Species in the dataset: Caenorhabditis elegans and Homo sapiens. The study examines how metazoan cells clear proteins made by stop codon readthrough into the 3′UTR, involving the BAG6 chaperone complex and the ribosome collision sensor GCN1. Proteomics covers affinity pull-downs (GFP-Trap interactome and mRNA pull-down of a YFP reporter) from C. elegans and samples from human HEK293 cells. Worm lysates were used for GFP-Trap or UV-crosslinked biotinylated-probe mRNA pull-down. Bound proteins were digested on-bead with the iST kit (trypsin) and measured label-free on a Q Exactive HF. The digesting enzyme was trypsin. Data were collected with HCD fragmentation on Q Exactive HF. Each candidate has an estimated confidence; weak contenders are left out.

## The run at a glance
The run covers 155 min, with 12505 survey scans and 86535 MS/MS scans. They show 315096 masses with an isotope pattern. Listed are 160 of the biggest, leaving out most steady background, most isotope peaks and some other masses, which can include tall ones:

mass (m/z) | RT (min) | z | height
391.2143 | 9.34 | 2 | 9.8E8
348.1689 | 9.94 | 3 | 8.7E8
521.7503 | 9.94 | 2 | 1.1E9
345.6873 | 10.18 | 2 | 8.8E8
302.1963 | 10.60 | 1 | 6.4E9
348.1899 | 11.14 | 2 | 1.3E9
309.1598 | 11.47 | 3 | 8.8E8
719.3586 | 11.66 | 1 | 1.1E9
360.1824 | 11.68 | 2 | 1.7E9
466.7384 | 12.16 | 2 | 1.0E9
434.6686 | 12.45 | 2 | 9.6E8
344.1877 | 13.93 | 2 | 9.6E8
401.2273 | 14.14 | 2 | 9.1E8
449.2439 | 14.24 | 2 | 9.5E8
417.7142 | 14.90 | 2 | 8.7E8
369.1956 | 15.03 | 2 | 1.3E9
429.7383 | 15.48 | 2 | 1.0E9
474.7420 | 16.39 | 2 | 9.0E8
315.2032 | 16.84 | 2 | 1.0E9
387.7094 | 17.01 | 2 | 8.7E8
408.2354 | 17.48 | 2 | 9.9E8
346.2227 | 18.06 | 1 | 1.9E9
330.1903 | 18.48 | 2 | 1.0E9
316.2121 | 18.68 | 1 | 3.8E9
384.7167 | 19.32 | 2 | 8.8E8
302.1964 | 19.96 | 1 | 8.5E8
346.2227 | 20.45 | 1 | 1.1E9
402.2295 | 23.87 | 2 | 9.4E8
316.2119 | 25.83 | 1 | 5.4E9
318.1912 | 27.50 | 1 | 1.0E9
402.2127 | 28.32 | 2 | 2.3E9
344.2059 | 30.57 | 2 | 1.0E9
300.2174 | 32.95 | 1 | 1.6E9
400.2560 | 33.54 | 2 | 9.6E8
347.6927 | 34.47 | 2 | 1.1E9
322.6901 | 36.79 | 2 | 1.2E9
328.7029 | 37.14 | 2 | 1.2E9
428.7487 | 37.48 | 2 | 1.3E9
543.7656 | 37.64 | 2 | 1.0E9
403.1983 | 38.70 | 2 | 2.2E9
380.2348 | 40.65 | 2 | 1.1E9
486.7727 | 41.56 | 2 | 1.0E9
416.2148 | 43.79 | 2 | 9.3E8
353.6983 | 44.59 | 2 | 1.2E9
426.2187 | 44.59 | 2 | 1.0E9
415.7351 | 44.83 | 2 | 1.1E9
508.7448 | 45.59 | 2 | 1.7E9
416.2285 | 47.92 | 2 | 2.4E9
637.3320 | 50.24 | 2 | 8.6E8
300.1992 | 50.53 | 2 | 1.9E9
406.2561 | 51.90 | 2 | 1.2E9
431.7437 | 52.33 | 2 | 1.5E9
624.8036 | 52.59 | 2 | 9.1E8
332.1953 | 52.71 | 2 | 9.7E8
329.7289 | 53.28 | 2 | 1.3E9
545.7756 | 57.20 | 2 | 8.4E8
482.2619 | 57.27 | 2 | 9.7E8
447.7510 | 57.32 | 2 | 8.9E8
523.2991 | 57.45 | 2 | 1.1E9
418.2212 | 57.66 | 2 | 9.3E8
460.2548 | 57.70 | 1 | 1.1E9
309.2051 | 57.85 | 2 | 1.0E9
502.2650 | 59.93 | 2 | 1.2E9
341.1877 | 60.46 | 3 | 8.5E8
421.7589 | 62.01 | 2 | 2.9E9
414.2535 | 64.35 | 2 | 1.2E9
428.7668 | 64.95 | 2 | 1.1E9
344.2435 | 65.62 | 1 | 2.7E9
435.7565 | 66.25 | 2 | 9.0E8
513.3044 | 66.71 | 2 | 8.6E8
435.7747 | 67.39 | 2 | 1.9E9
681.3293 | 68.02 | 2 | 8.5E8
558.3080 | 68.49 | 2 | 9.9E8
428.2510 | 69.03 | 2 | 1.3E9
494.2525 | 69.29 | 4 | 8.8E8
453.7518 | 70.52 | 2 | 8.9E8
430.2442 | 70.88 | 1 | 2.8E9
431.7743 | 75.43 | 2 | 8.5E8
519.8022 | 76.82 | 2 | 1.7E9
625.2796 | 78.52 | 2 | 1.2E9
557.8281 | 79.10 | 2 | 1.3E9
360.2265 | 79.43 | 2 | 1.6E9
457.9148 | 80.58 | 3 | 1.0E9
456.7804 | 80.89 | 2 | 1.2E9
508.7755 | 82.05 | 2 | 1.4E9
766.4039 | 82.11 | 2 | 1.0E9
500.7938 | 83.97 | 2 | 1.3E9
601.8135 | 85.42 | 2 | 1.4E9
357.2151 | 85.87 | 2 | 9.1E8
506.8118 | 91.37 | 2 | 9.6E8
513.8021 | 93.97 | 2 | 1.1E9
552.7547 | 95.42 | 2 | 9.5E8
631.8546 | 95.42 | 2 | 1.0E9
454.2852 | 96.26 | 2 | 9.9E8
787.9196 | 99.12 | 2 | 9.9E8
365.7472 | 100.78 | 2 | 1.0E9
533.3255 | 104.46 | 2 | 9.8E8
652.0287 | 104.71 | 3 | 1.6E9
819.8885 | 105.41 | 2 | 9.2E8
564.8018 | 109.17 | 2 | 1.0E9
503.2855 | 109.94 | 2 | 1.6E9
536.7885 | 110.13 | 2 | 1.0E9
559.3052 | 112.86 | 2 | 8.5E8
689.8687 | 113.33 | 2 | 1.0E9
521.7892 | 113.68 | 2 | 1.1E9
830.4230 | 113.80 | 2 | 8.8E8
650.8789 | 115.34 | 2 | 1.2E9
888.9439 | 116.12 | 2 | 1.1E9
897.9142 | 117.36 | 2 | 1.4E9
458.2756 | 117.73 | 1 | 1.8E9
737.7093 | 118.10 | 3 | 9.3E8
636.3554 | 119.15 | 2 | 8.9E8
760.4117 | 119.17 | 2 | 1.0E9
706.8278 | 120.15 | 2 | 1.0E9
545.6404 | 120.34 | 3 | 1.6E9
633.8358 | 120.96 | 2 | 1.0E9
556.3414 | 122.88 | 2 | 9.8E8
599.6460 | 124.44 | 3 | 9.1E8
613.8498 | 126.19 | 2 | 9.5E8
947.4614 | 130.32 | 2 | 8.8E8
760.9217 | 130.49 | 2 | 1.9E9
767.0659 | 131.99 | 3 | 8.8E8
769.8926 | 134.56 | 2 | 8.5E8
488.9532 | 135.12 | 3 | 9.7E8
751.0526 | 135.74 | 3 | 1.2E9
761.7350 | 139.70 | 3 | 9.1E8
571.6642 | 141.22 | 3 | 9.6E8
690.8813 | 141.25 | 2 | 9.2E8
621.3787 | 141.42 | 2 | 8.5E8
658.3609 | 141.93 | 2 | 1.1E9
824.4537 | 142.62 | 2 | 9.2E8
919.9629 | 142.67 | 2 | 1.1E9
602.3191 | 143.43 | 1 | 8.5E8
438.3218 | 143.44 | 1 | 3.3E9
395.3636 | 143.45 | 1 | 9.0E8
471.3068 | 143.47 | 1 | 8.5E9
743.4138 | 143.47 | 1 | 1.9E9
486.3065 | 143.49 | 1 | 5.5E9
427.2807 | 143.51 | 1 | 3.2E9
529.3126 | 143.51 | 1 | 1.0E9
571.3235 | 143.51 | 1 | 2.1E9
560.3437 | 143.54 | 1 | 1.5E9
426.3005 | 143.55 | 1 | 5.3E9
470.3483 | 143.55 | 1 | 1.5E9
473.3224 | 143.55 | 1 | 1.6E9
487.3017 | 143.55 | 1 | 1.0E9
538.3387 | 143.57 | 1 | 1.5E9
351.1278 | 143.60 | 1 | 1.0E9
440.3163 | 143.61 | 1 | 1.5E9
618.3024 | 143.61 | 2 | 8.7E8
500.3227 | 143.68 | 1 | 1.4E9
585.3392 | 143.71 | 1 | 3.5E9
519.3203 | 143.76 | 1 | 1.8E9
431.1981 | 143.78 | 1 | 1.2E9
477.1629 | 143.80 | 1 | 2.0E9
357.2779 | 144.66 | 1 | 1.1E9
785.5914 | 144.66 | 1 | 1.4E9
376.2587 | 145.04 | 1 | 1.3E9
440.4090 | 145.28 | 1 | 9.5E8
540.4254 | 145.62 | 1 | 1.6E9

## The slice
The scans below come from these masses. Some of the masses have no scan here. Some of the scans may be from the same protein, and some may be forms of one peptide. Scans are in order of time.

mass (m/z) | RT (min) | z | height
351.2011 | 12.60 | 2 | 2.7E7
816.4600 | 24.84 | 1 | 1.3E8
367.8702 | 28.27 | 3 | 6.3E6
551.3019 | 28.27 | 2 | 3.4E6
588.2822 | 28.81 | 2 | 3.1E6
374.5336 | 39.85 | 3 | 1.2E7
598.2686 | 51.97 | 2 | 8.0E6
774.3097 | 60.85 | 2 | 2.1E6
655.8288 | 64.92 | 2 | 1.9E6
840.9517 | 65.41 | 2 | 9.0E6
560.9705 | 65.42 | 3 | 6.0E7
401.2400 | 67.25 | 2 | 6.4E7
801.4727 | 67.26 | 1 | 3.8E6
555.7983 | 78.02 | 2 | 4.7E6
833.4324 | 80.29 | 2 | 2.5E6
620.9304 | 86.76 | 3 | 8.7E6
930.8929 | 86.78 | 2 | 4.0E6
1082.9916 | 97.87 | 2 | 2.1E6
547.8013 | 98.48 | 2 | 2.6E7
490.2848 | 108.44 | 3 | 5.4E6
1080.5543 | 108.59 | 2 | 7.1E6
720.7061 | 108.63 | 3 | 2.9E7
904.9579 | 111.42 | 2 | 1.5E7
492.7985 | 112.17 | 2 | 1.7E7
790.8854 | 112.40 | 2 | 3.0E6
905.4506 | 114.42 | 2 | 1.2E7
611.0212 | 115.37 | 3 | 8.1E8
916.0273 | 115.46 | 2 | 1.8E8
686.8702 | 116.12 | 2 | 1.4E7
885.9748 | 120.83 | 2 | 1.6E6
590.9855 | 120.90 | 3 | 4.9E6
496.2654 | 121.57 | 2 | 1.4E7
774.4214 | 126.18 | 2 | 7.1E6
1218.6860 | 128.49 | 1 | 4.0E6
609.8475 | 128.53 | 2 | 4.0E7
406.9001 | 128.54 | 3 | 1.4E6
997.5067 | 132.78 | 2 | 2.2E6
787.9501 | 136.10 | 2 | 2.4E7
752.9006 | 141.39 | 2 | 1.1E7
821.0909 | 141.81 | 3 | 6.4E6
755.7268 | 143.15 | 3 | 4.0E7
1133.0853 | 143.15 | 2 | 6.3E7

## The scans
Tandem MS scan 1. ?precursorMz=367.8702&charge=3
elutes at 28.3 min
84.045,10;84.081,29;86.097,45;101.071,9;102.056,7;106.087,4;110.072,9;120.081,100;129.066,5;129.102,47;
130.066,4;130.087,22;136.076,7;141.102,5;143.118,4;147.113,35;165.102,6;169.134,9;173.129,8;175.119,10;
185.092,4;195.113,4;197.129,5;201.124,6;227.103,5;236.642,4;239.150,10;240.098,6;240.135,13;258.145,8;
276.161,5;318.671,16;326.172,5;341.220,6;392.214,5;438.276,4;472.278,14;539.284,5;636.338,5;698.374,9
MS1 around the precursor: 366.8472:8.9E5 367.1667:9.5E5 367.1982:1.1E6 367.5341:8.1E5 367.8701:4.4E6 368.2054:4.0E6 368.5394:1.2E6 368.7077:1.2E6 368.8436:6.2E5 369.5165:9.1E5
Peak assignments: 147.113 (y1+ +K); 472.278 (y4+ +PVE); 236.642 (y4++); 698.374 (y6+ +PE); 276.161 (y7+++ +K); 129.102 (y1-H2O+); 130.087 (y1-NH3+); 258.145 (y2-H2O+); 130.066 (y2-NH3++); 326.172 (internal EPV); 84.045 (imm. E-H2O); 84.081 (imm. K-NH3); 101.071 (imm. Q); 102.056 (imm. E); 120.081 (imm. F)
Leading candidate: FQKPEPVEK [90%]
Protein: Carboxylic ester hydrolase (cest-17, Q21266)

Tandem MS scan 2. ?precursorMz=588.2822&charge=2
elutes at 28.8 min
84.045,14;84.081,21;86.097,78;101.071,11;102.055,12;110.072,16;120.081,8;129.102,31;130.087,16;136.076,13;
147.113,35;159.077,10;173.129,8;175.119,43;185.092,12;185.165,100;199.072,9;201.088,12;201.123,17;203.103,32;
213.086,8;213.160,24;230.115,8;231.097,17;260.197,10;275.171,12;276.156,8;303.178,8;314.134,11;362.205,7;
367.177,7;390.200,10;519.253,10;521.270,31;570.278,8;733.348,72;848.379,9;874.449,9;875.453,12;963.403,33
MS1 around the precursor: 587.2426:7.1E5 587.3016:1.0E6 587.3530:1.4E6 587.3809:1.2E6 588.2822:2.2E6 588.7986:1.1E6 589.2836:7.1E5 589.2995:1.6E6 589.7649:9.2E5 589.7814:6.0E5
Peak assignments: 175.119 (y1+ +R); 521.270 (y5+); 733.348 (y7+ +PD); 367.177 (y7++); 848.379 (y8+ +D); 963.403 (y9+ +D); 213.160 (b2+ +VI); 185.165 (a2+); 159.077 (internal GT); 185.092 (internal DP-CO); 213.086 (internal DP); 86.097 (imm. L/I)
Leading candidate: VIDDPDGTSTR [99%]
Protein: Sterol regulatory element binding protein sbp-1 (sbp-1, Q9XX00)

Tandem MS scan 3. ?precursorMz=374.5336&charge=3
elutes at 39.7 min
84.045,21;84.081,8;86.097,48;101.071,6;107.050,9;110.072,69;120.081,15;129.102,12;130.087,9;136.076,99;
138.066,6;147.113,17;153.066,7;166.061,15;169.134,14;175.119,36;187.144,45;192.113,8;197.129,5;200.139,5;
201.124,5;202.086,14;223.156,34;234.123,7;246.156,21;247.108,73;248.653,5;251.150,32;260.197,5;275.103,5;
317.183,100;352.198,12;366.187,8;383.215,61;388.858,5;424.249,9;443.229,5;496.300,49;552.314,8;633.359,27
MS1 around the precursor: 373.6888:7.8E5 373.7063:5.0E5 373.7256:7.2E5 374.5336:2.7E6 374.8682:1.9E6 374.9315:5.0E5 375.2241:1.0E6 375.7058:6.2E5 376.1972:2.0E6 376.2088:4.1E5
Peak assignments: none made
Leading candidate: not identified

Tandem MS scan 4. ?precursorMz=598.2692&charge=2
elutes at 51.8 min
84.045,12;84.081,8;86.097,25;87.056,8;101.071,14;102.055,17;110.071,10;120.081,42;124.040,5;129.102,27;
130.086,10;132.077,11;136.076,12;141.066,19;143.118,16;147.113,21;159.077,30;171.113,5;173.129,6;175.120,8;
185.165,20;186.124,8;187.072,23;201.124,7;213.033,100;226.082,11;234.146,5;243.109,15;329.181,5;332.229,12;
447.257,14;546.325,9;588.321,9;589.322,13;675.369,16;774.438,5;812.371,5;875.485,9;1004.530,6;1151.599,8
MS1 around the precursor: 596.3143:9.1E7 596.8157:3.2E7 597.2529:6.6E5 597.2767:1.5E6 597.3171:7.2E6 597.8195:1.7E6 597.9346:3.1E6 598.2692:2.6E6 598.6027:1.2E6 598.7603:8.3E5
Peak assignments: none made
Leading candidate: not identified

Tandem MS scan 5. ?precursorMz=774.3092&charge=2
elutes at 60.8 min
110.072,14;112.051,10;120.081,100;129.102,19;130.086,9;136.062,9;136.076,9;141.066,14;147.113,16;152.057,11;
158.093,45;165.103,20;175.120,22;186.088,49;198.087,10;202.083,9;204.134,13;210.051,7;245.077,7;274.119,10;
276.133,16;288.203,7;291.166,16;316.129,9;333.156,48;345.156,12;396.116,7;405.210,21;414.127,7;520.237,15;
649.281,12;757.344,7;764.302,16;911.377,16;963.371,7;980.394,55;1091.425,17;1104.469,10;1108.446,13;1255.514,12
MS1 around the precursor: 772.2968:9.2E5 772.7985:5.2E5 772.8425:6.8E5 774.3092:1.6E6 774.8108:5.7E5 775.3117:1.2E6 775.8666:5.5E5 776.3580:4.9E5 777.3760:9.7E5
Peak assignments: none made
Leading candidate: no peptide assigned

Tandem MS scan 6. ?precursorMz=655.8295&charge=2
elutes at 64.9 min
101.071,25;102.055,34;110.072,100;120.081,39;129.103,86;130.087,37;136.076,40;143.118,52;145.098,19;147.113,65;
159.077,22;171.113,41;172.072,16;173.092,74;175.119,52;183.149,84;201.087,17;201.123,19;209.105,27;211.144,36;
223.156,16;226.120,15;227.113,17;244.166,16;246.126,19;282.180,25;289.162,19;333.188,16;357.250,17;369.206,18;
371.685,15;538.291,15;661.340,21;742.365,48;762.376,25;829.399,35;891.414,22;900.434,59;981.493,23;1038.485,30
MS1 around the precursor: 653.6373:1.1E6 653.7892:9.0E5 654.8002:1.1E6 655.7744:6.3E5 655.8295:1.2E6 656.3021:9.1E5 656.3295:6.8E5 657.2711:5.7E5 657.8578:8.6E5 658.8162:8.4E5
Peak assignments: 175.119 (y1+ +R); 742.365 (y6+); 371.685 (y6++); 829.399 (y7+ +S); 900.434 (y8+ +A); 201.087 (b2+ +EA); 102.055 (a1+); 173.092 (a2+); 282.180 (internal API); 110.072 (imm. H); 120.081 (imm. F)
Leading candidate: EAPIASPFEHGR [99%]
Protein: Sterol regulatory element binding protein sbp-1 (sbp-1, Q9XX00)

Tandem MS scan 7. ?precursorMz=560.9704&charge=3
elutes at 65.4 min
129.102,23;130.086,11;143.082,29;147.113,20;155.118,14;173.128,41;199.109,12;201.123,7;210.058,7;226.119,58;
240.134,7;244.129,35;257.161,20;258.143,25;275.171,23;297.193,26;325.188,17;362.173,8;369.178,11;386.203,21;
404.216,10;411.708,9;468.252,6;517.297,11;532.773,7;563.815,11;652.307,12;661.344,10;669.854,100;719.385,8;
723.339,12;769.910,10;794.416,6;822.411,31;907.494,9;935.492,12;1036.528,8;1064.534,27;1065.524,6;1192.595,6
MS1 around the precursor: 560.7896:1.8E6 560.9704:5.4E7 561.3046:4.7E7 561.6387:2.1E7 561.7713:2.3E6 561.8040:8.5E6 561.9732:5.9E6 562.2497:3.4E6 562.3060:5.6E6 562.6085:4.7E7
Peak assignments: 147.113 (y1+ +K); 275.171 (y2+ +Q); 404.216 (y3+ +E); 517.297 (y4+ +I); 563.815 (y10++); 669.854 (y12++ +PD); 719.385 (y13++ +V); 769.910 (y14++ +T); 143.082 (b2+ +AA); 244.129 (b3+ +T); 1065.524 (b11+); 129.102 (y1-H2O+); 130.086 (y1-NH3+); 257.161 (y2-H2O+); 258.143 (y2-NH3+); 386.203 (y3-H2O+); 661.344 (y12-NH3++); 226.119 (b3-H2O+); 325.188 (b4-H2O+); 173.128 (internal TV-CO); 201.123 (internal TV); 652.307 (internal PDRAPD)
Leading candidate: AATVPDRAPDAVIEQK [99%]
Protein: MaoC-like domain-containing protein (maoc-1, Q19058)

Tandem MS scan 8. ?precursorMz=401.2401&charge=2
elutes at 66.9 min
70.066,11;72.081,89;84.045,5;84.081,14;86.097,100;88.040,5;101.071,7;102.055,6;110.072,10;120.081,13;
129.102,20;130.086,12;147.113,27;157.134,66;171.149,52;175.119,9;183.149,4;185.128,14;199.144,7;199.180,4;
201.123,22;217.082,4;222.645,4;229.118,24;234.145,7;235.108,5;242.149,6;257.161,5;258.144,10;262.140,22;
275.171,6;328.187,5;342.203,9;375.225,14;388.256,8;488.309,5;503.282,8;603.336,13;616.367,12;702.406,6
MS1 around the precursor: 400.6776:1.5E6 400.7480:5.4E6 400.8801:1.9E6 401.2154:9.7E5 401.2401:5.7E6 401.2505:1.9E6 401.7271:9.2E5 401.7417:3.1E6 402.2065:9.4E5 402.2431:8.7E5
Peak assignments: 147.113 (y1+ +K); 262.140 (y2+ +D); 375.225 (y3+ +L); 488.309 (y4+ +I); 603.336 (y5+ +D); 702.406 (y6+ +V); 199.144 (b2+ +VV); 129.102 (y1-H2O+); 130.086 (y1-NH3+); 171.149 (a2+); 201.123 (internal DI-CO); 229.118 (internal DI); 328.187 (internal VDI); 342.203 (internal DIL); 72.081 (imm. V); 84.081 (imm. K-NH3); 86.097 (imm. L/I); 88.040 (imm. D)
Leading candidate: VVDILDK [99%]
Protein: MaoC-like domain-containing protein (maoc-1, Q19058)

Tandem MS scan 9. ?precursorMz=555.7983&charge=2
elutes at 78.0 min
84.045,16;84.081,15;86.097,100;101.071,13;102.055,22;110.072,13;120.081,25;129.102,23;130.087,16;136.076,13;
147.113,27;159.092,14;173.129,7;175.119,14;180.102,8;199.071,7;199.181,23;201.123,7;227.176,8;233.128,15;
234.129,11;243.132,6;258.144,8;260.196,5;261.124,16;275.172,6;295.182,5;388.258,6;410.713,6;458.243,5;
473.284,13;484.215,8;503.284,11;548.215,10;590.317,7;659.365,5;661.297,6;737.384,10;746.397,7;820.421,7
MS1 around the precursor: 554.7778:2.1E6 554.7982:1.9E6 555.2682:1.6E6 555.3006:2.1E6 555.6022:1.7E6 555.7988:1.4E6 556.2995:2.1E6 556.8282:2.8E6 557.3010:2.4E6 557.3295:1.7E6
Peak assignments: 147.113 (y1+ +K); 503.284 (y5+); 590.317 (y6+ +S); 737.384 (y7+ +F); 227.176 (b2+ +IL); 129.102 (y1-H2O+); 130.087 (y1-NH3+); 820.421 (y8-CH4SO+); 199.181 (a2+); 84.081 (imm. K-NH3); 86.097 (imm. L/I); 120.081 (imm. F)
Leading candidate: ILM(ox)FSPTASK [99%]
Protein: Putative UDP-glucuronosyltransferase ugt-48 (ugt-48, Q18081)

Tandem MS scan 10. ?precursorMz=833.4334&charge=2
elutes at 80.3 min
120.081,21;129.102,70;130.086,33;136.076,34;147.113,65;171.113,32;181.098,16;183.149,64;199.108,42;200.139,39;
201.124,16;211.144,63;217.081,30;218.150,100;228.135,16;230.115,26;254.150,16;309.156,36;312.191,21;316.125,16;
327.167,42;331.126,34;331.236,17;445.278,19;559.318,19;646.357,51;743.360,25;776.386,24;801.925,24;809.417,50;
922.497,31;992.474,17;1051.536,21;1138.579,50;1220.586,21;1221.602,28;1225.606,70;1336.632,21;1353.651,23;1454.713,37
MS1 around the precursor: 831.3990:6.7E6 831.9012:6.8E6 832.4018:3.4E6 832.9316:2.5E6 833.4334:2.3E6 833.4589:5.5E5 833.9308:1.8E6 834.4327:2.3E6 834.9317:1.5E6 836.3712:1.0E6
Peak assignments: 147.113 (y1+ +K); 218.150 (y2+ +A); 331.236 (y3+ +I); 445.278 (y4+ +N); 559.318 (y5+ +N); 646.357 (y6+ +S); 809.417 (y7+ +Y); 922.497 (y8+ +L); 1051.536 (y9+ +E); 1138.579 (y10+ +S); 1225.606 (y11+ +S); 1353.651 (y12+ +Q); 1454.713 (y13+ +T); 776.386 (y14++ +P); 211.144 (b2+ +LP); 312.191 (b3+ +T); 743.360 (b7+); 1220.586 (b11+); 129.102 (y1-H2O+); 130.086 (y1-NH3+); 200.139 (y2-H2O+); 201.124 (y2-NH3+); 1336.632 (y12-NH3+); 183.149 (a2+); 171.113 (internal PT-CO); 181.098 (internal PT-H2O); 199.108 (internal PT); 217.081 (internal SE); 228.135 (internal NI); 230.115 (internal TQ); 309.156 (internal PTQ-H2O); 316.125 (internal SNN); 327.167 (internal PTQ); 136.076 (imm. Y)
Leading candidate: LPTQSSELYSNNIAK as its M+1 isotope [99%]
Protein: NAD(P) transhydrogenase, mitochondrial (nnt-1, Q18031)

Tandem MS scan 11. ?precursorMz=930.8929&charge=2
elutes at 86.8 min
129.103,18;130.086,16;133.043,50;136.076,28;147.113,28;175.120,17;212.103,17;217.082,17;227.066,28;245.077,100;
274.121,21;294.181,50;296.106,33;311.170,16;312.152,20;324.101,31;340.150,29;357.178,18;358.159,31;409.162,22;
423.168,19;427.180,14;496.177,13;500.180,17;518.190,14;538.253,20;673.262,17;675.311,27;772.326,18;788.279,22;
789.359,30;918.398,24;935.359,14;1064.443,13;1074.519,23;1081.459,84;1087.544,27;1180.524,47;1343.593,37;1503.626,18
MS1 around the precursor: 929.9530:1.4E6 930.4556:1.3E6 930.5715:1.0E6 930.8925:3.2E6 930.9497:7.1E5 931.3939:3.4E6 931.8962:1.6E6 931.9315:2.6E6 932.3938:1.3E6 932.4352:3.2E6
Peak assignments: 147.113 (y1+ +K); 294.181 (y2+ +F); 538.253 (y4+ +ED); 675.311 (y5+ +H); 789.359 (y6+ +N); 918.398 (y7+ +E); 1081.459 (y8+ +Y); 1180.524 (y9+ +V); 1343.593 (y10+ +Y); 1503.626 (y11+ +C(cam)); 245.077 (b2+ +ED); 358.159 (b3+ +L); 518.190 (b4+ +C(cam)); 129.103 (y1-H2O+); 130.086 (y1-NH3+); 772.326 (y6-NH3+); 1064.443 (y8-NH3+); 227.066 (b2-H2O+); 340.150 (b3-H2O+); 500.180 (b4-H2O+); 217.082 (a2+); 274.121 (internal LC(cam)); 296.106 (internal C(cam)Y-CO); 324.101 (internal C(cam)Y); 423.168 (internal C(cam)YV); 496.177 (internal NHED); 133.043 (imm. C(cam)); 136.076 (imm. Y)
Leading candidate: EDLC(cam)YVYENHEDFK [99%]
Protein: MaoC-like domain-containing protein (maoc-1, Q19058)

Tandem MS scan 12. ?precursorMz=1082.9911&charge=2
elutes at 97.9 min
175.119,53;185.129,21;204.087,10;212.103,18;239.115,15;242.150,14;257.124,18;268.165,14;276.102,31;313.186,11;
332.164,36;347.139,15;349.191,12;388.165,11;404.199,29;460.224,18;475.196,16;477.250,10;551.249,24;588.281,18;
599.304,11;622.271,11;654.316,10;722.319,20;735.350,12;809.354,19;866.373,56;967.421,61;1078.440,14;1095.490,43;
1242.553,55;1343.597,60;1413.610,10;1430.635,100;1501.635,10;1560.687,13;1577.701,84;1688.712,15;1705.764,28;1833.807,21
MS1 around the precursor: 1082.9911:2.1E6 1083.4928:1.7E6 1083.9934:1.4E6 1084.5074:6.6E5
Peak assignments: 175.119 (y1+ +R); 722.319 (y7+); 809.354 (y8+ +S); 866.373 (y9+ +G); 967.421 (y10+ +T); 1095.490 (y11+ +Q); 1242.553 (y12+ +F); 1343.597 (y13+ +T); 1430.635 (y14+ +S); 1577.701 (y15+ +F); 1705.764 (y16+ +Q); 1833.807 (y17+ +Q); 185.129 (b2+ +IA); 332.164 (b3+ +M(ox)); 460.224 (b4+ +Q); 588.281 (b5+ +Q); 735.350 (b6+ +F); 1413.610 (y14-NH3+); 1560.687 (y15-NH3+); 1688.712 (y16-NH3+); 268.165 (b3-CH4SO+); 257.124 (internal QQ); 276.102 (internal M(ox)Q); 347.139 (internal AM(ox)Q); 475.196 (internal AM(ox)QQ)
Leading candidate: IAM(ox)QQFSTFQTGSGNFGGDR [99%]
Protein: MaoC-like domain-containing protein (maoc-1, Q19058)

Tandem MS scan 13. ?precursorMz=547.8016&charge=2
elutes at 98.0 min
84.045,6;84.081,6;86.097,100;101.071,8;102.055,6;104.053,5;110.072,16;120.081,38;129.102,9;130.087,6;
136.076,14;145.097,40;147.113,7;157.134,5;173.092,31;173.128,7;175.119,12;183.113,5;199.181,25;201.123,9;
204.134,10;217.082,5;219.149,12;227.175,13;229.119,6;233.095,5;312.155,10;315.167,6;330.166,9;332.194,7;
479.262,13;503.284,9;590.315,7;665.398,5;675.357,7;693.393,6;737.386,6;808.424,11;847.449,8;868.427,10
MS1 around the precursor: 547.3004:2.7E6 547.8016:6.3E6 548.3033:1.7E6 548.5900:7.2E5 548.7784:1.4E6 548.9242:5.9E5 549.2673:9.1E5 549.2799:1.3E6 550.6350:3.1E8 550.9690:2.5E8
Relative to scan 9, this peptide measures about 15.99 Da lighter. Recurring here: scan 9's b2+, y1+, y5+, y6+ and y7+.
Peak assignments: 147.113 (y1+ +K); 503.284 (y5+); 590.315 (y6+ +S); 737.386 (y7+ +F); 868.427 (y8+ +M); 227.175 (b2+ +IL); 129.102 (y1-H2O+); 130.087 (y1-NH3+); 199.181 (a2+); 84.081 (imm. K-NH3); 86.097 (imm. L/I); 104.053 (imm. M); 120.081 (imm. F)
Leading candidate: ILMFSPTASK [95%]
Protein: Putative UDP-glucuronosyltransferase ugt-48 (ugt-48, Q18081)
Likely co-fragmented peptide: TAIDTIFQGK [z=2] - 173.092 (b2+); 204.134 (y2+); 332.194 (y3+); 479.262 (y4+); 693.393 (y6+); 808.424 (y7+)

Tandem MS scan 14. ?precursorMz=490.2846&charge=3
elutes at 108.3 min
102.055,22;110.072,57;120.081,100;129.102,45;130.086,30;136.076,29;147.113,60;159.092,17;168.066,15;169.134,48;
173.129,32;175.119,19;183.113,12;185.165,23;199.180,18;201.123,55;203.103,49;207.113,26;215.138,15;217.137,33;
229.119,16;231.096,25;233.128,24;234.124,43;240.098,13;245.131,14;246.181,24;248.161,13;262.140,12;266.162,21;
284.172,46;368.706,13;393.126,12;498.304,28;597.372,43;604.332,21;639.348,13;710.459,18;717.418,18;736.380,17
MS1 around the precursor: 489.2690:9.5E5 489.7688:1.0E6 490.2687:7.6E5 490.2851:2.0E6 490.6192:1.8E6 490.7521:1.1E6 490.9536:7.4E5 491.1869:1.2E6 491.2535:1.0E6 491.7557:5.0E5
Peak assignments: 147.113 (y1+ +K); 284.172 (y2+ +H); 498.304 (y4+ +TL); 597.372 (y5+ +V); 710.459 (y6+ +I); 231.096 (b2+ +TE); 129.102 (y1-H2O+); 130.086 (y1-NH3+); 266.162 (y2-H2O+); 203.103 (a2+); 102.055 (imm. E); 110.072 (imm. H)
Leading candidate: TEQSLSLIVTLHK [99%]
Protein: Signal transducing adapter molecule 1 (stam-1, O01498)

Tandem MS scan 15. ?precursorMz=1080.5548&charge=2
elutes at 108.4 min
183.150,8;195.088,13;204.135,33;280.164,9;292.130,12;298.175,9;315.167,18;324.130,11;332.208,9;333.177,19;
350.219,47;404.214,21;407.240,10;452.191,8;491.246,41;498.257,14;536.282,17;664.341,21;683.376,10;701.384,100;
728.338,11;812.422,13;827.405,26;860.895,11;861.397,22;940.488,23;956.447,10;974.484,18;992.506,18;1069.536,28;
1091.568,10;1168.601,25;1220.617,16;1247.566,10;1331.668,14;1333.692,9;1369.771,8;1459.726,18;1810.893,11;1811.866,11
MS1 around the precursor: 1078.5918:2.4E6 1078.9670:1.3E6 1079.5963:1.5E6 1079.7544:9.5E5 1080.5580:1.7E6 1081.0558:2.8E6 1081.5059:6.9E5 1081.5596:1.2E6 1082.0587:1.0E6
Peak assignments: 204.135 (y2+ +GK); 333.177 (y3+ +E); 404.214 (y4+ +A); 491.246 (y5+ +S); 701.384 (y7+ +PL); 992.506 (y9+ +YQ); 1091.568 (y10+ +V); 1220.617 (y11+ +E); 1333.692 (y12+ +I); 1810.893 (y16+); 974.484 (y17++ +H); 350.219 (b3+ +VLH); 407.240 (b4+ +G); 536.282 (b5+ +E); 664.341 (b6+ +Q); 827.405 (b7+ +Y); 940.488 (b8+ +I); 1069.536 (b9+ +E); 1168.601 (b10+ +V); 1331.668 (b11+ +Y); 1459.726 (b12+ +Q); 315.167 (y3-H2O+); 683.376 (y7-H2O+); 812.422 (y8-NH3+); 332.208 (b3-H2O+); 195.088 (internal HG); 280.164 (internal PLS-H2O); 292.130 (internal QY); 298.175 (internal PLS); 324.130 (internal HGE); 452.191 (internal HGEQ); 498.257 (internal PLSAE)
Leading candidate: VLHGEQYIEVYQPLSAEGK [99%]
Protein: MaoC-like domain-containing protein (maoc-1, Q19058)

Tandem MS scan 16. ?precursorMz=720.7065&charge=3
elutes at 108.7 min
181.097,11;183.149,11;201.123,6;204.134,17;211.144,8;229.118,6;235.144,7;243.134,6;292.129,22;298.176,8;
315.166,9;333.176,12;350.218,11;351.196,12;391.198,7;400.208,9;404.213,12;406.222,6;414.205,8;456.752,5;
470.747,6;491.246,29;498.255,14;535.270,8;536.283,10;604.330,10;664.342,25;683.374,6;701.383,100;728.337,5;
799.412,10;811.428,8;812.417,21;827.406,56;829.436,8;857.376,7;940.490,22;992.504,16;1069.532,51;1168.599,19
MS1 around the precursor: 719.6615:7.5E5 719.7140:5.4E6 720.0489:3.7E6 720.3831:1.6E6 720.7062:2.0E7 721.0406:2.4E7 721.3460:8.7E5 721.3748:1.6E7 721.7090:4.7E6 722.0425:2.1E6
The same neutral mass as scan 15, at another charge and at about the same time. Shared peaks include scan 15's b9+, b10+, y2+, y3+, y4+, y5+, y7+ and y9+.
Peak assignments: 204.134 (y2+ +GK); 333.176 (y3+ +E); 404.213 (y4+ +A); 491.246 (y5+ +S); 604.330 (y6+ +L); 701.383 (y7+ +P); 351.196 (y7++); 829.436 (y8+ +Q); 992.504 (y9+ +Y); 350.218 (b3+ +VLH); 536.283 (b5+ +GE); 664.342 (b6+ +Q); 827.406 (b7+ +Y); 414.205 (b7++); 940.490 (b8+ +I); 470.747 (b8++); 1069.532 (b9+ +E); 535.270 (b9++); 1168.599 (b10+ +V); 315.166 (y3-H2O+); 683.374 (y7-H2O+); 811.428 (y8-H2O+); 812.417 (y8-NH3+); 406.222 (y8-H2O++); 799.412 (a7+); 183.149 (internal PL-CO); 201.123 (internal LS); 211.144 (internal PL); 229.118 (internal EV); 243.134 (internal IE); 292.129 (internal QY); 298.176 (internal PLS); 391.198 (internal VYQ); 498.255 (internal PLSAE)
Leading candidate: VLHGEQYIEVYQPLSAEGK [99%]
Protein: MaoC-like domain-containing protein (maoc-1, Q19058)

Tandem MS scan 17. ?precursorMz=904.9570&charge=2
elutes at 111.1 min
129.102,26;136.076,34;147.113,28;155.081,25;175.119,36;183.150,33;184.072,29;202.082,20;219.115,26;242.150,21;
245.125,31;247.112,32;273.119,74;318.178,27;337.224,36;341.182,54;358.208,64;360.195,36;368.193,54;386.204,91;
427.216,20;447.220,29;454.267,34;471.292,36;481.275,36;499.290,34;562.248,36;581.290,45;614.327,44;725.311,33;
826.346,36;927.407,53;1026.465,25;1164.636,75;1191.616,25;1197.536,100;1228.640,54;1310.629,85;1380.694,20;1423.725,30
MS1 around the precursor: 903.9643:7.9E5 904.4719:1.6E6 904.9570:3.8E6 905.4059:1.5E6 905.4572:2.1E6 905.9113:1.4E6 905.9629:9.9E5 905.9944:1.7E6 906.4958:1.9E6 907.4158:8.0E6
Peak assignments: 147.113 (y1+ +K); 318.178 (y3+ +NG); 447.220 (y4+ +E); 562.248 (y5+ +D); 725.311 (y6+ +Y); 826.346 (y7+ +T); 927.407 (y8+ +T); 1026.465 (y9+ +V); 1197.536 (y11+ +GN); 1310.629 (y12+ +L); 1423.725 (y13+ +I); 202.082 (b3+ +GSG); 273.119 (b4+ +A); 386.204 (b5+ +L); 499.290 (b6+ +I); 129.102 (y1-H2O+); 184.072 (b3-H2O+); 368.193 (b5-H2O+); 481.275 (b6-H2O+); 245.125 (a4+); 358.208 (a5+); 471.292 (a6+); 242.150 (internal GAL); 136.076 (imm. Y)
Leading candidate: GSGALILGNVTTYDENGK [99%]
Protein: MaoC-like domain-containing protein (maoc-1, Q19058)

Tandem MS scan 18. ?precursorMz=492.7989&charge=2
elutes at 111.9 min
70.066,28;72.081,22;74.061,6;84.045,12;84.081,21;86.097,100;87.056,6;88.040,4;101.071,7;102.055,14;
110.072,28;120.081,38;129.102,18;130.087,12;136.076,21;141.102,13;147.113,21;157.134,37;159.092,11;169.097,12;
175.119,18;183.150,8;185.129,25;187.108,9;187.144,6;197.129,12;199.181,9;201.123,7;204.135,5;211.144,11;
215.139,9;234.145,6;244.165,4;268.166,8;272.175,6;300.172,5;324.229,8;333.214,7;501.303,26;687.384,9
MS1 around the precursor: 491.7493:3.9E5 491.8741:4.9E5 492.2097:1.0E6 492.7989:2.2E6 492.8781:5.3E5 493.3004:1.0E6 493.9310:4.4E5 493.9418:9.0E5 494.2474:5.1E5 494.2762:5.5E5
Peak assignments: 147.113 (y1+ +K); 234.145 (y2+ +S); 333.214 (y3+ +V); 501.303 (y5+ +PA); 687.384 (y6+ +W); 185.129 (b2+ +AL); 129.102 (y1-H2O+); 130.087 (y1-NH3+); 157.134 (a2+); 141.102 (internal PA-CO); 169.097 (internal PA); 187.108 (internal VS); 268.166 (internal PAV); 272.175 (internal LW-CO); 300.172 (internal LW); 70.066 (imm. P); 72.081 (imm. V); 84.081 (imm. K-NH3); 86.097 (imm. L/I); 159.092 (imm. W)
Leading candidate: ALLWPAVSK [99%]
Protein: Carboxylic ester hydrolase (cest-17, Q21266)

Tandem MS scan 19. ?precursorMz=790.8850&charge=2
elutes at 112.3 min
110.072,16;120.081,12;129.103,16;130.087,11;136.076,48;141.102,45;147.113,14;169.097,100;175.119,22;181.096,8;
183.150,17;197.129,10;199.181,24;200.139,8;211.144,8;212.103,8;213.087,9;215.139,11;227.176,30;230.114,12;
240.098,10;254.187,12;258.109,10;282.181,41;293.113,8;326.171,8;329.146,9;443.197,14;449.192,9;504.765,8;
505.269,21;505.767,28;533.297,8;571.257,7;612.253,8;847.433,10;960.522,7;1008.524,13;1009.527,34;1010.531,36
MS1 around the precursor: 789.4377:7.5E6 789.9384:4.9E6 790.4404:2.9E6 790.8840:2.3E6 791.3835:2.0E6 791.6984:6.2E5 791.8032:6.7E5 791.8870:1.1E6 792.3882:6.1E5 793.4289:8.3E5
Peak assignments: 147.113 (y1+ +K); 533.297 (y5+); 847.433 (y7+ +WQ); 960.522 (y8+ +L); 258.109 (b2+ +QE); 329.146 (b3+ +A); 129.103 (y1-H2O+); 130.087 (y1-NH3+); 200.139 (y2-H2O+); 240.098 (b2-H2O+); 230.114 (a2+); 136.076 (imm. Y)
Leading candidate: QEAYELWQSDIAK [99%]
Protein: Carboxylic ester hydrolase (cest-17, Q21266)

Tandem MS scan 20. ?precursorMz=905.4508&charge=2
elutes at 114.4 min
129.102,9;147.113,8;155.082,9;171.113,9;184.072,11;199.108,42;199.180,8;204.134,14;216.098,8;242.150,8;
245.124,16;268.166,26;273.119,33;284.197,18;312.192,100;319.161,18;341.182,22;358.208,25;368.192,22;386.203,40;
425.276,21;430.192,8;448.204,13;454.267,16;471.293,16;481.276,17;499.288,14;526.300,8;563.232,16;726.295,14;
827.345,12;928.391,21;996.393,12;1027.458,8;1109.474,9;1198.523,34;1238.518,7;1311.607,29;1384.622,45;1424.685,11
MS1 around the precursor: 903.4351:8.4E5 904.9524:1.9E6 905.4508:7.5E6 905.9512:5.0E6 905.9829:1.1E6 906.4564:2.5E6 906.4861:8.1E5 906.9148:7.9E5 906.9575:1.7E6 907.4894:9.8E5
Against scan 17, this peptide measures about 0.99 Da heavier. Shared peaks include that scan's b4+, b5+, b6+ and y1+. Shifted by that mass: scan 17's y3+ to 319.161, y4+ to 448.204, y5+ to 563.232, y6+ to 726.295, y7+ to 827.345.
Peak assignments: 147.113 (y1+ +K); 204.134 (y2+ +G); 319.161 (y3+ +N(deam)); 448.204 (y4+ +E); 563.232 (y5+ +D); 726.295 (y6+ +Y); 827.345 (y7+ +T); 928.391 (y8+ +T); 1027.458 (y9+ +V); 1198.523 (y11+ +GN); 1311.607 (y12+ +L); 1424.685 (y13+ +I); 273.119 (b4+); 386.203 (b5+ +L); 499.288 (b6+ +I); 129.102 (y1-H2O+); 430.192 (y4-H2O+); 184.072 (b3-H2O+); 368.192 (b5-H2O+); 481.276 (b6-H2O+); 245.124 (a4+); 358.208 (a5+); 471.293 (a6+); 171.113 (internal LG); 216.098 (internal SGA); 242.150 (internal GAL); 284.197 (internal ILG)
Leading candidate: GSGALILGNVTTYDEN(deam)GK [99%]
Protein: MaoC-like domain-containing protein (maoc-1, Q19058)

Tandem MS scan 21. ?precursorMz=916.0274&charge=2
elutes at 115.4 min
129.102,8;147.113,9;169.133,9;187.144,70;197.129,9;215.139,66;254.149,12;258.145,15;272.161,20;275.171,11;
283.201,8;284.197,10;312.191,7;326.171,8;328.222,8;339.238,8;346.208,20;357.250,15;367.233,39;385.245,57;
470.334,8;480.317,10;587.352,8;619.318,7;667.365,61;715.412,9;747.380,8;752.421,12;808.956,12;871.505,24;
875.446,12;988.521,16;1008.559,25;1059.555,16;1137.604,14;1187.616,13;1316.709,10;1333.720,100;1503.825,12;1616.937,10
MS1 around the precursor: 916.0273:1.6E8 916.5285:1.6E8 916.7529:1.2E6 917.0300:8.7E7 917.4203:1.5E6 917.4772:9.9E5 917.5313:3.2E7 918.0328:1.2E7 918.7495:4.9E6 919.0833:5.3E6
Peak assignments: 147.113 (y1+ +K); 275.171 (y2+ +Q); 346.208 (y3+ +A); 587.352 (y5+ +QL); 715.412 (y6+ +Q); 871.505 (y8+ +GV); 1008.559 (y9+ +H); 1137.604 (y10+ +E); 1333.720 (y12+ +PV); 667.365 (y12++); 1503.825 (y14+ +GL); 752.421 (y14++); 808.956 (y15++ +I); 215.139 (b2+ +TI); 328.222 (b3+ +I); 385.245 (b4+ +G); 129.102 (y1-H2O+); 258.145 (y2-NH3+); 1316.709 (y12-NH3+); 197.129 (b2-H2O+); 367.233 (b4-H2O+); 480.317 (b5-H2O+); 187.144 (a2+); 357.250 (a4+); 284.197 (internal IIG); 326.171 (internal PVE); 619.318 (internal PVEHGV)
Leading candidate: TIIGLPVEHGVQQLAQK [99%]
Protein: Uterine Lumin Expressed/locailized (ule-3, Q18947)

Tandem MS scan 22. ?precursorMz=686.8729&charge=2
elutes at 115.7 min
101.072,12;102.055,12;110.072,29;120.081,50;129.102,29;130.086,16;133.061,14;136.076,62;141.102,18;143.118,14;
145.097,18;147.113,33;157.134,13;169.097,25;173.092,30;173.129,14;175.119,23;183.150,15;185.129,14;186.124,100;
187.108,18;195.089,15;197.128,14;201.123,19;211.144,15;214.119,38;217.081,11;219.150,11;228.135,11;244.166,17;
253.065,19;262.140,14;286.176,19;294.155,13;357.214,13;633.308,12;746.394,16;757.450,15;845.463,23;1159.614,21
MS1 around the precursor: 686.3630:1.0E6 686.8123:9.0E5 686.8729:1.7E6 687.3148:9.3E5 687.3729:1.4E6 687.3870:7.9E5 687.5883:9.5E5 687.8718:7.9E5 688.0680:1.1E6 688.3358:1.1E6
Peak assignments: 147.113 (y1+ +K); 262.140 (y2+ +D); 633.308 (y5+ +EEI); 746.394 (y6+ +L); 845.463 (y7+ +V); 1159.614 (y10+ +NSI); 214.119 (b2+ +NV); 129.102 (y1-H2O+); 130.086 (y1-NH3+); 357.214 (y3-H2O+); 186.124 (a2+); 102.055 (imm. E)
Leading candidate: NVNSIVLEEIDK [99%]
Protein: Domain of unknown function WSN domain-containing protein (CELE_M162.7, H2L2I7)

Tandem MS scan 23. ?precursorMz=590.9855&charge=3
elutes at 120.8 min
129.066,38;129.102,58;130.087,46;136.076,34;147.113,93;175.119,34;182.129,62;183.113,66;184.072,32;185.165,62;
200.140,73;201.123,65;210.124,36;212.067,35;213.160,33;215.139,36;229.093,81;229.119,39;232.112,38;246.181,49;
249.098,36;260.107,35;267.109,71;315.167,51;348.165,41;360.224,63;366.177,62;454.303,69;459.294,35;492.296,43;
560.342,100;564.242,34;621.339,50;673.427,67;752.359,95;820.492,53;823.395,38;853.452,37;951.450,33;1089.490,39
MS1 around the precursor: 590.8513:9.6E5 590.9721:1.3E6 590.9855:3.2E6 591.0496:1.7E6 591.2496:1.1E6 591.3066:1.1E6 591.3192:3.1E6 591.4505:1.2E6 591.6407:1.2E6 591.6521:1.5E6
Peak assignments: 147.113 (y1+ +K); 246.181 (y2+ +V); 360.224 (y3+ +N); 459.294 (y4+ +V); 560.342 (y5+ +T); 673.427 (y6+ +L); 820.492 (y7+ +F); 267.109 (b2+ +EH); 366.177 (b3+ +V); 752.359 (b7+); 823.395 (b8+ +A); 951.450 (b9+ +Q); 129.102 (y1-H2O+); 130.087 (y1-NH3+); 249.098 (b2-H2O+); 564.242 (b5-H2O+); 129.066 (internal GA); 183.113 (internal SL-H2O); 201.123 (internal SL); 215.139 (internal LT); 229.119 (internal VE); 315.167 (internal TVN)
Leading candidate: EHVESLGAQFLTVNVK [99%]
Protein: NAD(P) transhydrogenase, mitochondrial (nnt-1, Q18031)

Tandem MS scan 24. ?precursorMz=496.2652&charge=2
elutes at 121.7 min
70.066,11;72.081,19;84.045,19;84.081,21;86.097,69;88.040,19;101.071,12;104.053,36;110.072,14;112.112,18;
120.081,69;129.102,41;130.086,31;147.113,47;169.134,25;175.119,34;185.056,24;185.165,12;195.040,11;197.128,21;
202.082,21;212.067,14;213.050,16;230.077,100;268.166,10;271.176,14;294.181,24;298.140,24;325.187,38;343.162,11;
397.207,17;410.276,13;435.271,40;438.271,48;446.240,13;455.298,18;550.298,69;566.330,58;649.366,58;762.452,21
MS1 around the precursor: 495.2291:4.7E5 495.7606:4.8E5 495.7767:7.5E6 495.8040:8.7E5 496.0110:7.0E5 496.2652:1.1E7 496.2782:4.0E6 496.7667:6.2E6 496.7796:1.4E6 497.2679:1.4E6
Peak assignments: 175.119 (y1+ +R); 435.271 (y3+ +FI); 550.298 (y4+ +D); 649.366 (y5+ +V); 325.187 (y5++); 762.452 (y6+ +L); 230.077 (b2+ +DN); 343.162 (b3+ +L); 271.176 (y2-NH3+); 212.067 (b2-H2O+); 213.050 (b2-NH3+); 88.040 (a1+); 202.082 (a2+); 72.081 (imm. V); 86.097 (imm. L/I); 120.081 (imm. F)
Leading candidate: DNLVDFIR [99%]
Protein: Carboxylic ester hydrolase (cest-17, Q21266)

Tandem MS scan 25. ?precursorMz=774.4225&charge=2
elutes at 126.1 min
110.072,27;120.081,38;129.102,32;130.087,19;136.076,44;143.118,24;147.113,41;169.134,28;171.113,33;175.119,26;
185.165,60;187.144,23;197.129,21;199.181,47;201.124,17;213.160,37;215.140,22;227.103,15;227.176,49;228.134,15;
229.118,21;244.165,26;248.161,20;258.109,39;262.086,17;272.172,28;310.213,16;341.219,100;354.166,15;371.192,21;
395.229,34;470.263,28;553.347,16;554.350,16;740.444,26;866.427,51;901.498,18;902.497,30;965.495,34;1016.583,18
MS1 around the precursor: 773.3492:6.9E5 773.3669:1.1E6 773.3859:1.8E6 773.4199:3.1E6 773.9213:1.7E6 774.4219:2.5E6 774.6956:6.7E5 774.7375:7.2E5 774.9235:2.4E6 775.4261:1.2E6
Peak assignments: 147.113 (y1+ +K); 248.161 (y2+ +T); 395.229 (y3+ +F); 866.427 (y8+); 965.495 (y9+ +V); 213.160 (b2+ +LV); 341.219 (b3+ +Q); 470.263 (b4+ +E); 129.102 (y1-H2O+); 130.087 (y1-NH3+); 185.165 (a2+); 371.192 (internal QEL); 120.081 (imm. F)
Leading candidate: LVQELVGGDEIFTK [99%]
Protein: Sterol regulatory element binding protein sbp-1 (sbp-1, Q9XX00)

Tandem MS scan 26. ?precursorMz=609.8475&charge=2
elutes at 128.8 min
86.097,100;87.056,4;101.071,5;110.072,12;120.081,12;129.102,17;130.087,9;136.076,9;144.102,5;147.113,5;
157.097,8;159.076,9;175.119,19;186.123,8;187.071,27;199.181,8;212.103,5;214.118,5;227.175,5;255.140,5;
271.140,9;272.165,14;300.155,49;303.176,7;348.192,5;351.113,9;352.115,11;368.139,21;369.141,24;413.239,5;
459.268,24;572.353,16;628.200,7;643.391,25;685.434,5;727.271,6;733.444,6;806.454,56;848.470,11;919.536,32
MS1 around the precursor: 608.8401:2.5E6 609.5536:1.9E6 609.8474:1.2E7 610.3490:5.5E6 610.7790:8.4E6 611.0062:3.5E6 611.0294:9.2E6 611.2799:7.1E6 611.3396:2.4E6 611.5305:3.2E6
Peak assignments: 175.119 (y1+ +R); 303.176 (y3+ +GA); 459.268 (y5+ +GV); 572.353 (y6+ +L); 643.391 (y7+ +A); 806.454 (y8+ +Y); 919.536 (y9+ +I); 187.071 (b2+ +DA); 300.155 (b3+ +I); 413.239 (b4+ +I); 159.076 (a2+); 129.102 (internal GV-CO); 157.097 (internal GV); 199.181 (internal II-CO); 214.118 (internal GVG); 227.175 (internal II); 348.192 (internal IYA); 86.097 (imm. L/I); 136.076 (imm. Y)
Leading candidate: DAIIYALGVGAR [99%]
Protein: MaoC-like domain-containing protein (maoc-1, Q19058)

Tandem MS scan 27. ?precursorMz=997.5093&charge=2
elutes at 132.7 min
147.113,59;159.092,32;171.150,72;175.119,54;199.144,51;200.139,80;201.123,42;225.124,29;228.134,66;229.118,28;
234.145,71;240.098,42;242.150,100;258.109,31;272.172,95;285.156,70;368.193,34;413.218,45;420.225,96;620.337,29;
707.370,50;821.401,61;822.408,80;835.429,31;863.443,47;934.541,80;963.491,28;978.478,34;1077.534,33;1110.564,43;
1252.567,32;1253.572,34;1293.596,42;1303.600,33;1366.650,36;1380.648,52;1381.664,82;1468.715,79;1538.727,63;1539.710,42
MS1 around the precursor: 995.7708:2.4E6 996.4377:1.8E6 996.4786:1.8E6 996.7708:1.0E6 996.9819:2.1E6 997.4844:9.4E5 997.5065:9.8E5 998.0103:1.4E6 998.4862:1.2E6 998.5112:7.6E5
Peak assignments: 147.113 (y1+ +K); 234.145 (y2+ +S); 420.225 (y3+ +W); 620.337 (y5+ +SI); 707.370 (y6+ +S); 835.429 (y7+ +Q); 963.491 (y8+ +Q); 1110.564 (y9+ +F); 1381.664 (y12+ +GDV); 1468.715 (y13+ +S); 242.150 (b2+ +IQ); 413.218 (b4+ +NG); 225.124 (b2-NH3+); 285.156 (internal NGL); 159.092 (imm. W)
Leading candidate: IQNGLSGDVFQQSSIWSK [99%]
Protein: Putative UDP-glucuronosyltransferase ugt-48 (ugt-48, Q18081)

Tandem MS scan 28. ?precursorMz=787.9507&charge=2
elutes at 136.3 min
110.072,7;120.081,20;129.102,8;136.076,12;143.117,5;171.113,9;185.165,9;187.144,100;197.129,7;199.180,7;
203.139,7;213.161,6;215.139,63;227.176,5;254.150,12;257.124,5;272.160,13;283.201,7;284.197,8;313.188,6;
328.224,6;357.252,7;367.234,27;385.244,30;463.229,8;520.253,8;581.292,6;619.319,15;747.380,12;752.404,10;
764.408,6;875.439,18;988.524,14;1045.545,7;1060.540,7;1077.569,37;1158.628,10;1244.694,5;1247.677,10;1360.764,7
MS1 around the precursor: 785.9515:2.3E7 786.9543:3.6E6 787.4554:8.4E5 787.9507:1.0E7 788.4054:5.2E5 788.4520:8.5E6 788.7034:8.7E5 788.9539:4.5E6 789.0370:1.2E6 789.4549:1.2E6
Against scan 21, this peptide measures about 256.15 Da lighter. Shared peaks include that scan's b2+, b3+ and b4+. Moved by the same mass: that scan's y9+ to 752.404 (y7+ here), y12+ to 1077.569 (y10+ here), y14+ to 1247.677 (y12+ here).
Peak assignments: 203.139 (y2+ +LA); 752.404 (y7+); 1077.569 (y10+ +PVE); 1247.677 (y12+ +GL); 1360.764 (y13+ +I); 215.139 (b2+ +TI); 328.224 (b3+ +I); 385.244 (b4+ +G); 1244.694 (b12+); 313.188 (y3-H2O+); 1060.540 (y10-NH3+); 197.129 (b2-H2O+); 367.234 (b4-H2O+); 187.144 (a2+); 357.252 (a4+); 143.117 (internal IG-CO); 171.113 (internal IG); 199.180 (internal II-CO); 227.176 (internal II); 257.124 (internal QQ); 284.197 (internal IIG); 463.229 (internal PVEH); 520.253 (internal PVEHG); 619.319 (internal PVEHGV); 110.072 (imm. H)
Leading candidate: TIIGLPVEHGVQQLA [99%]
Protein: Uterine Lumin Expressed/locailized (ule-3, Q18947)

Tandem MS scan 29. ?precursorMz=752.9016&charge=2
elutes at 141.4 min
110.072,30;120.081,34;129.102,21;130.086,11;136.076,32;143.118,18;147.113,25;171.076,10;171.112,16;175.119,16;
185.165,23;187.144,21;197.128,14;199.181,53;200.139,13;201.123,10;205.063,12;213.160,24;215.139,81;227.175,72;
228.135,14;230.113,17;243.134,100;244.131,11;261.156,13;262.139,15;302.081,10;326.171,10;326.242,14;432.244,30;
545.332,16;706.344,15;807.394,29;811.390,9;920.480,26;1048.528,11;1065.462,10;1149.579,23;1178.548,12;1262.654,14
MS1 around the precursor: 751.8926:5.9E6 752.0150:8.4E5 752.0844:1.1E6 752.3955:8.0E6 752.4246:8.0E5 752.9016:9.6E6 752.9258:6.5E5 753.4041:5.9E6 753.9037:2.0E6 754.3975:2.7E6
Peak assignments: none made
Leading candidate: none found

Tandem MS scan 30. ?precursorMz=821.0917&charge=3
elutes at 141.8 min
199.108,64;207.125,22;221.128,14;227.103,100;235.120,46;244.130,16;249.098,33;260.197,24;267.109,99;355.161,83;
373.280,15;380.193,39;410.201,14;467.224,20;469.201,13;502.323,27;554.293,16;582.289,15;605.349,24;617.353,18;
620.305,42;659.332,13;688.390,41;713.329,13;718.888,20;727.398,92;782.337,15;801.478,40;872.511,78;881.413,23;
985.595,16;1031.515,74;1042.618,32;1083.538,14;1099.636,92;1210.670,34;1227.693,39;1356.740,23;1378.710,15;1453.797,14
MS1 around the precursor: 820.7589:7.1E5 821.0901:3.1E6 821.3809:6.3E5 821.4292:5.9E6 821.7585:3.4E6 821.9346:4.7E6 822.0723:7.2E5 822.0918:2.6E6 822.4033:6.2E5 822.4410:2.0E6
Peak assignments: 620.305 (y5+); 1031.515 (y9+); 1378.710 (y12+ +PHI); 267.109 (b2+ +(ac)-SH); 380.193 (b3+ +I); 713.329 (b6+ +FDA); 1083.538 (b10+); 659.332 (b12++ +PH); 249.098 (b2-H2O+); 782.337 (b7-H2O+); 881.413 (b8-H2O+)
Leading candidate: (ac)-SHIFDASVLAPHIPSNLPDNFK [90%]
Protein: Glucosamine 6-phosphate N-acetyltransferase (gna-1, Q17427)

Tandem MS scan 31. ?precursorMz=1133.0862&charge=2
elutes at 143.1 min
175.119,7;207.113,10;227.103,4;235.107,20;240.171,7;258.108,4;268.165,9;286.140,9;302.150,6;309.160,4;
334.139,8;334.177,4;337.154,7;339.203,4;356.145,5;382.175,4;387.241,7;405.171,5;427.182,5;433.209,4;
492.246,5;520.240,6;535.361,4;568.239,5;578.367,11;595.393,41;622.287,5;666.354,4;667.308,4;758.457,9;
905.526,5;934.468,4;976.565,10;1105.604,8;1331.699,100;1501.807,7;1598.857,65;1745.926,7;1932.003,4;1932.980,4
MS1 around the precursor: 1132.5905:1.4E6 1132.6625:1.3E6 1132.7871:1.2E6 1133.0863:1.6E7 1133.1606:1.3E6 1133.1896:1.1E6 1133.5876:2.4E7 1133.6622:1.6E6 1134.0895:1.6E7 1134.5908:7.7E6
Peak assignments: 175.119 (y1+ +R); 595.393 (y5+); 758.457 (y6+ +Y); 905.526 (y7+ +F); 976.565 (y8+ +A); 1105.604 (y9+ +E); 1331.699 (y11+ +PE); 666.354 (y11++); 1501.807 (y13+ +GI); 1598.857 (y14+ +P); 1745.926 (y15+ +F); 1932.003 (y17+ +GE); 235.107 (b2+ +AY); 334.177 (b3+ +V); 520.240 (b5+ +GE); 667.308 (b6+ +F); 934.468 (b9+ +PGI); 578.367 (y5-NH3+); 207.113 (a2+); 492.246 (a5+); 227.103 (internal PE); 268.165 (internal PGI); 286.140 (internal VGE); 302.150 (internal FPG); 334.139 (internal GEF); 356.145 (internal PEE); 382.175 (internal AFY); 427.182 (internal PEEA); 433.209 (internal VGEF)
Leading candidate: AYVGEFPGIPEEAFYPPIIR [99%]
Protein: Uterine Lumin Expressed/locailized (ule-3, Q18947)

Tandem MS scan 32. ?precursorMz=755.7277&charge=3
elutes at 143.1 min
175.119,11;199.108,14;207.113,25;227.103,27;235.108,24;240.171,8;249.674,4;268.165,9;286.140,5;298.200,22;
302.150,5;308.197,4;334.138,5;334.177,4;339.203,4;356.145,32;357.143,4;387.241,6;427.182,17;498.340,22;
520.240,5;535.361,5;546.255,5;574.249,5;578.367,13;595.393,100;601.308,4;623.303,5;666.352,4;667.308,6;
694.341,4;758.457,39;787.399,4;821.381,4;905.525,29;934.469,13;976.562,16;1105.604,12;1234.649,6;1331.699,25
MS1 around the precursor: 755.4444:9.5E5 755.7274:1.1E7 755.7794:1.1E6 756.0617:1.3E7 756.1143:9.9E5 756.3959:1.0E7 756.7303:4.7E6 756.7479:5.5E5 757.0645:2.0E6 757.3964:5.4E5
The same neutral mass as scan 31, in a different charge state and at about the same time. Shared peaks include scan 31's y1+, y5+, y6+, y7+, y8+, y9+, y11+ and y11++.
Peak assignments: 175.119 (y1+ +R); 498.340 (y4+ +PII); 249.674 (y4++); 595.393 (y5+ +P); 298.200 (y5++); 758.457 (y6+ +Y); 905.525 (y7+ +F); 976.562 (y8+ +A); 1105.604 (y9+ +E); 1234.649 (y10+ +E); 1331.699 (y11+ +P); 666.352 (y11++); 235.108 (b2+ +AY); 334.177 (b3+ +V); 520.240 (b5+ +GE); 667.308 (b6+ +F); 821.381 (b8+ +PG); 934.469 (b9+ +I); 578.367 (y5-NH3+); 207.113 (a2+); 199.108 (internal PE-CO); 227.103 (internal PE); 268.165 (internal PGI); 286.140 (internal VGE); 302.150 (internal FPG); 308.197 (internal PPI); 334.138 (internal GEF); 356.145 (internal PEE); 427.182 (internal PEEA); 574.249 (internal PEEAF); 623.303 (internal PGIPEE)
Leading candidate: AYVGEFPGIPEEAFYPPIIR [99%]
Protein: Uterine Lumin Expressed/locailized (ule-3, Q18947)

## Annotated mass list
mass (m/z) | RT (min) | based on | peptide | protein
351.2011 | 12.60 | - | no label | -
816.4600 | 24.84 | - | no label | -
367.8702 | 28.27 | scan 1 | FQKPEPVEK | cest-17
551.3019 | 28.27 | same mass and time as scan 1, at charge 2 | FQKPEPVEK | cest-17
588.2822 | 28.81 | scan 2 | VIDDPDGTSTR | sbp-1
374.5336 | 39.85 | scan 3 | no label | -
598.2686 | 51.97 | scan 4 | no label | -
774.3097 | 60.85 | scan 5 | no label | -
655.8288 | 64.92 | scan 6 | EAPIASPFEHGR | sbp-1
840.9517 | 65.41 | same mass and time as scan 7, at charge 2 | AATVPDRAPDAVIEQK | maoc-1
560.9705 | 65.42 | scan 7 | AATVPDRAPDAVIEQK | maoc-1
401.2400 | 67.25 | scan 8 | VVDILDK | maoc-1
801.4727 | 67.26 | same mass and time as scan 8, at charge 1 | VVDILDK | maoc-1
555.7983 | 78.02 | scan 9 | ILM(ox)FSPTASK | ugt-48
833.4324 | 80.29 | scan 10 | LPTQSSELYSNNIAK as its M+1 isotope | nnt-1
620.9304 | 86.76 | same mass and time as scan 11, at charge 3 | EDLC(cam)YVYENHEDFK | maoc-1
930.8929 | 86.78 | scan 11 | EDLC(cam)YVYENHEDFK | maoc-1
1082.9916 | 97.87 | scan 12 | IAM(ox)QQFSTFQTGSGNFGGDR | maoc-1
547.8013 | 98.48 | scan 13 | ILMFSPTASK | ugt-48
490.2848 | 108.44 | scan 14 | TEQSLSLIVTLHK | stam-1
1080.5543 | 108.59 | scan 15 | VLHGEQYIEVYQPLSAEGK | maoc-1
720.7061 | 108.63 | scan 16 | VLHGEQYIEVYQPLSAEGK | maoc-1
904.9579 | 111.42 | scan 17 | GSGALILGNVTTYDENGK | maoc-1
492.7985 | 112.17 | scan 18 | ALLWPAVSK | cest-17
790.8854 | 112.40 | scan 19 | QEAYELWQSDIAK | cest-17
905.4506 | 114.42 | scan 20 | GSGALILGNVTTYDEN(deam)GK | maoc-1
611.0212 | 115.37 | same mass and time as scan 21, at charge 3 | TIIGLPVEHGVQQLAQK | ule-3
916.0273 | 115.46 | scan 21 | TIIGLPVEHGVQQLAQK | ule-3
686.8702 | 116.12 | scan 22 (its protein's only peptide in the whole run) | NVNSIVLEEIDK | Domain of unknown function WSN domain-containing protein (H2L2I7) (rests on one peptide)
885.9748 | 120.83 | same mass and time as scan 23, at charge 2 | EHVESLGAQFLTVNVK | nnt-1
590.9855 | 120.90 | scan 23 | EHVESLGAQFLTVNVK | nnt-1
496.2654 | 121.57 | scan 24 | DNLVDFIR | cest-17
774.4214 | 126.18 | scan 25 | LVQELVGGDEIFTK | sbp-1
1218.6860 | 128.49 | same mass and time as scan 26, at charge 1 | DAIIYALGVGAR | maoc-1
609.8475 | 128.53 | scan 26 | DAIIYALGVGAR | maoc-1
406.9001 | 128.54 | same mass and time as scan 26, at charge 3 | DAIIYALGVGAR | maoc-1
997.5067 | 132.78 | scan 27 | IQNGLSGDVFQQSSIWSK | ugt-48
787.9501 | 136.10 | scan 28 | TIIGLPVEHGVQQLA | ule-3
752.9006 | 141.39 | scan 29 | no label | -
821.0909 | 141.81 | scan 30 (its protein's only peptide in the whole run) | (ac)-SHIFDASVLAPHIPSNLPDNFK | gna-1 (rests on one peptide)
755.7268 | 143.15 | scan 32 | AYVGEFPGIPEEAFYPPIIR | ule-3
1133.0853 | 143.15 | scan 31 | AYVGEFPGIPEEAFYPPIIR | ule-3

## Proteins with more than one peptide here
- Scans 1, 18, 19 and 24: 4 peptides of Carboxylic ester hydrolase (cest-17, Q21266). These scans cover residues 63-71, 363-370, 507-515 and 536-548 of its 571 residues.
- Scans 2, 6 and 25: 3 peptides of Sterol regulatory element binding protein sbp-1 (sbp-1, Q9XX00). These scans cover residues 508-530 and 821-834 of its 1113 residues.
- Scans 7, 8, 11, 12, 15, 16, 17, 20 and 26: 7 peptides of MaoC-like domain-containing protein (maoc-1, Q19058). These scans cover residues 22-33, 36-49, 78-96, 103-127, 129-148 and 156-171 of its 298 residues.
- Scans 9, 13 and 27: 2 peptides of Putative UDP-glucuronosyltransferase ugt-48 (ugt-48, Q18081). These scans cover residues 20-29 and 85-102 of its 526 residues.
- Scans 10 and 23: 2 peptides of NAD(P) transhydrogenase, mitochondrial (nnt-1, Q18031). These scans cover residues 230-245 and 346-360 of its 1041 residues.
- Scans 21, 28, 31 and 32: 3 peptides of Uterine Lumin Expressed/locailized (ule-3, Q18947). These scans cover residues 66-85 and 175-191 of its 317 residues.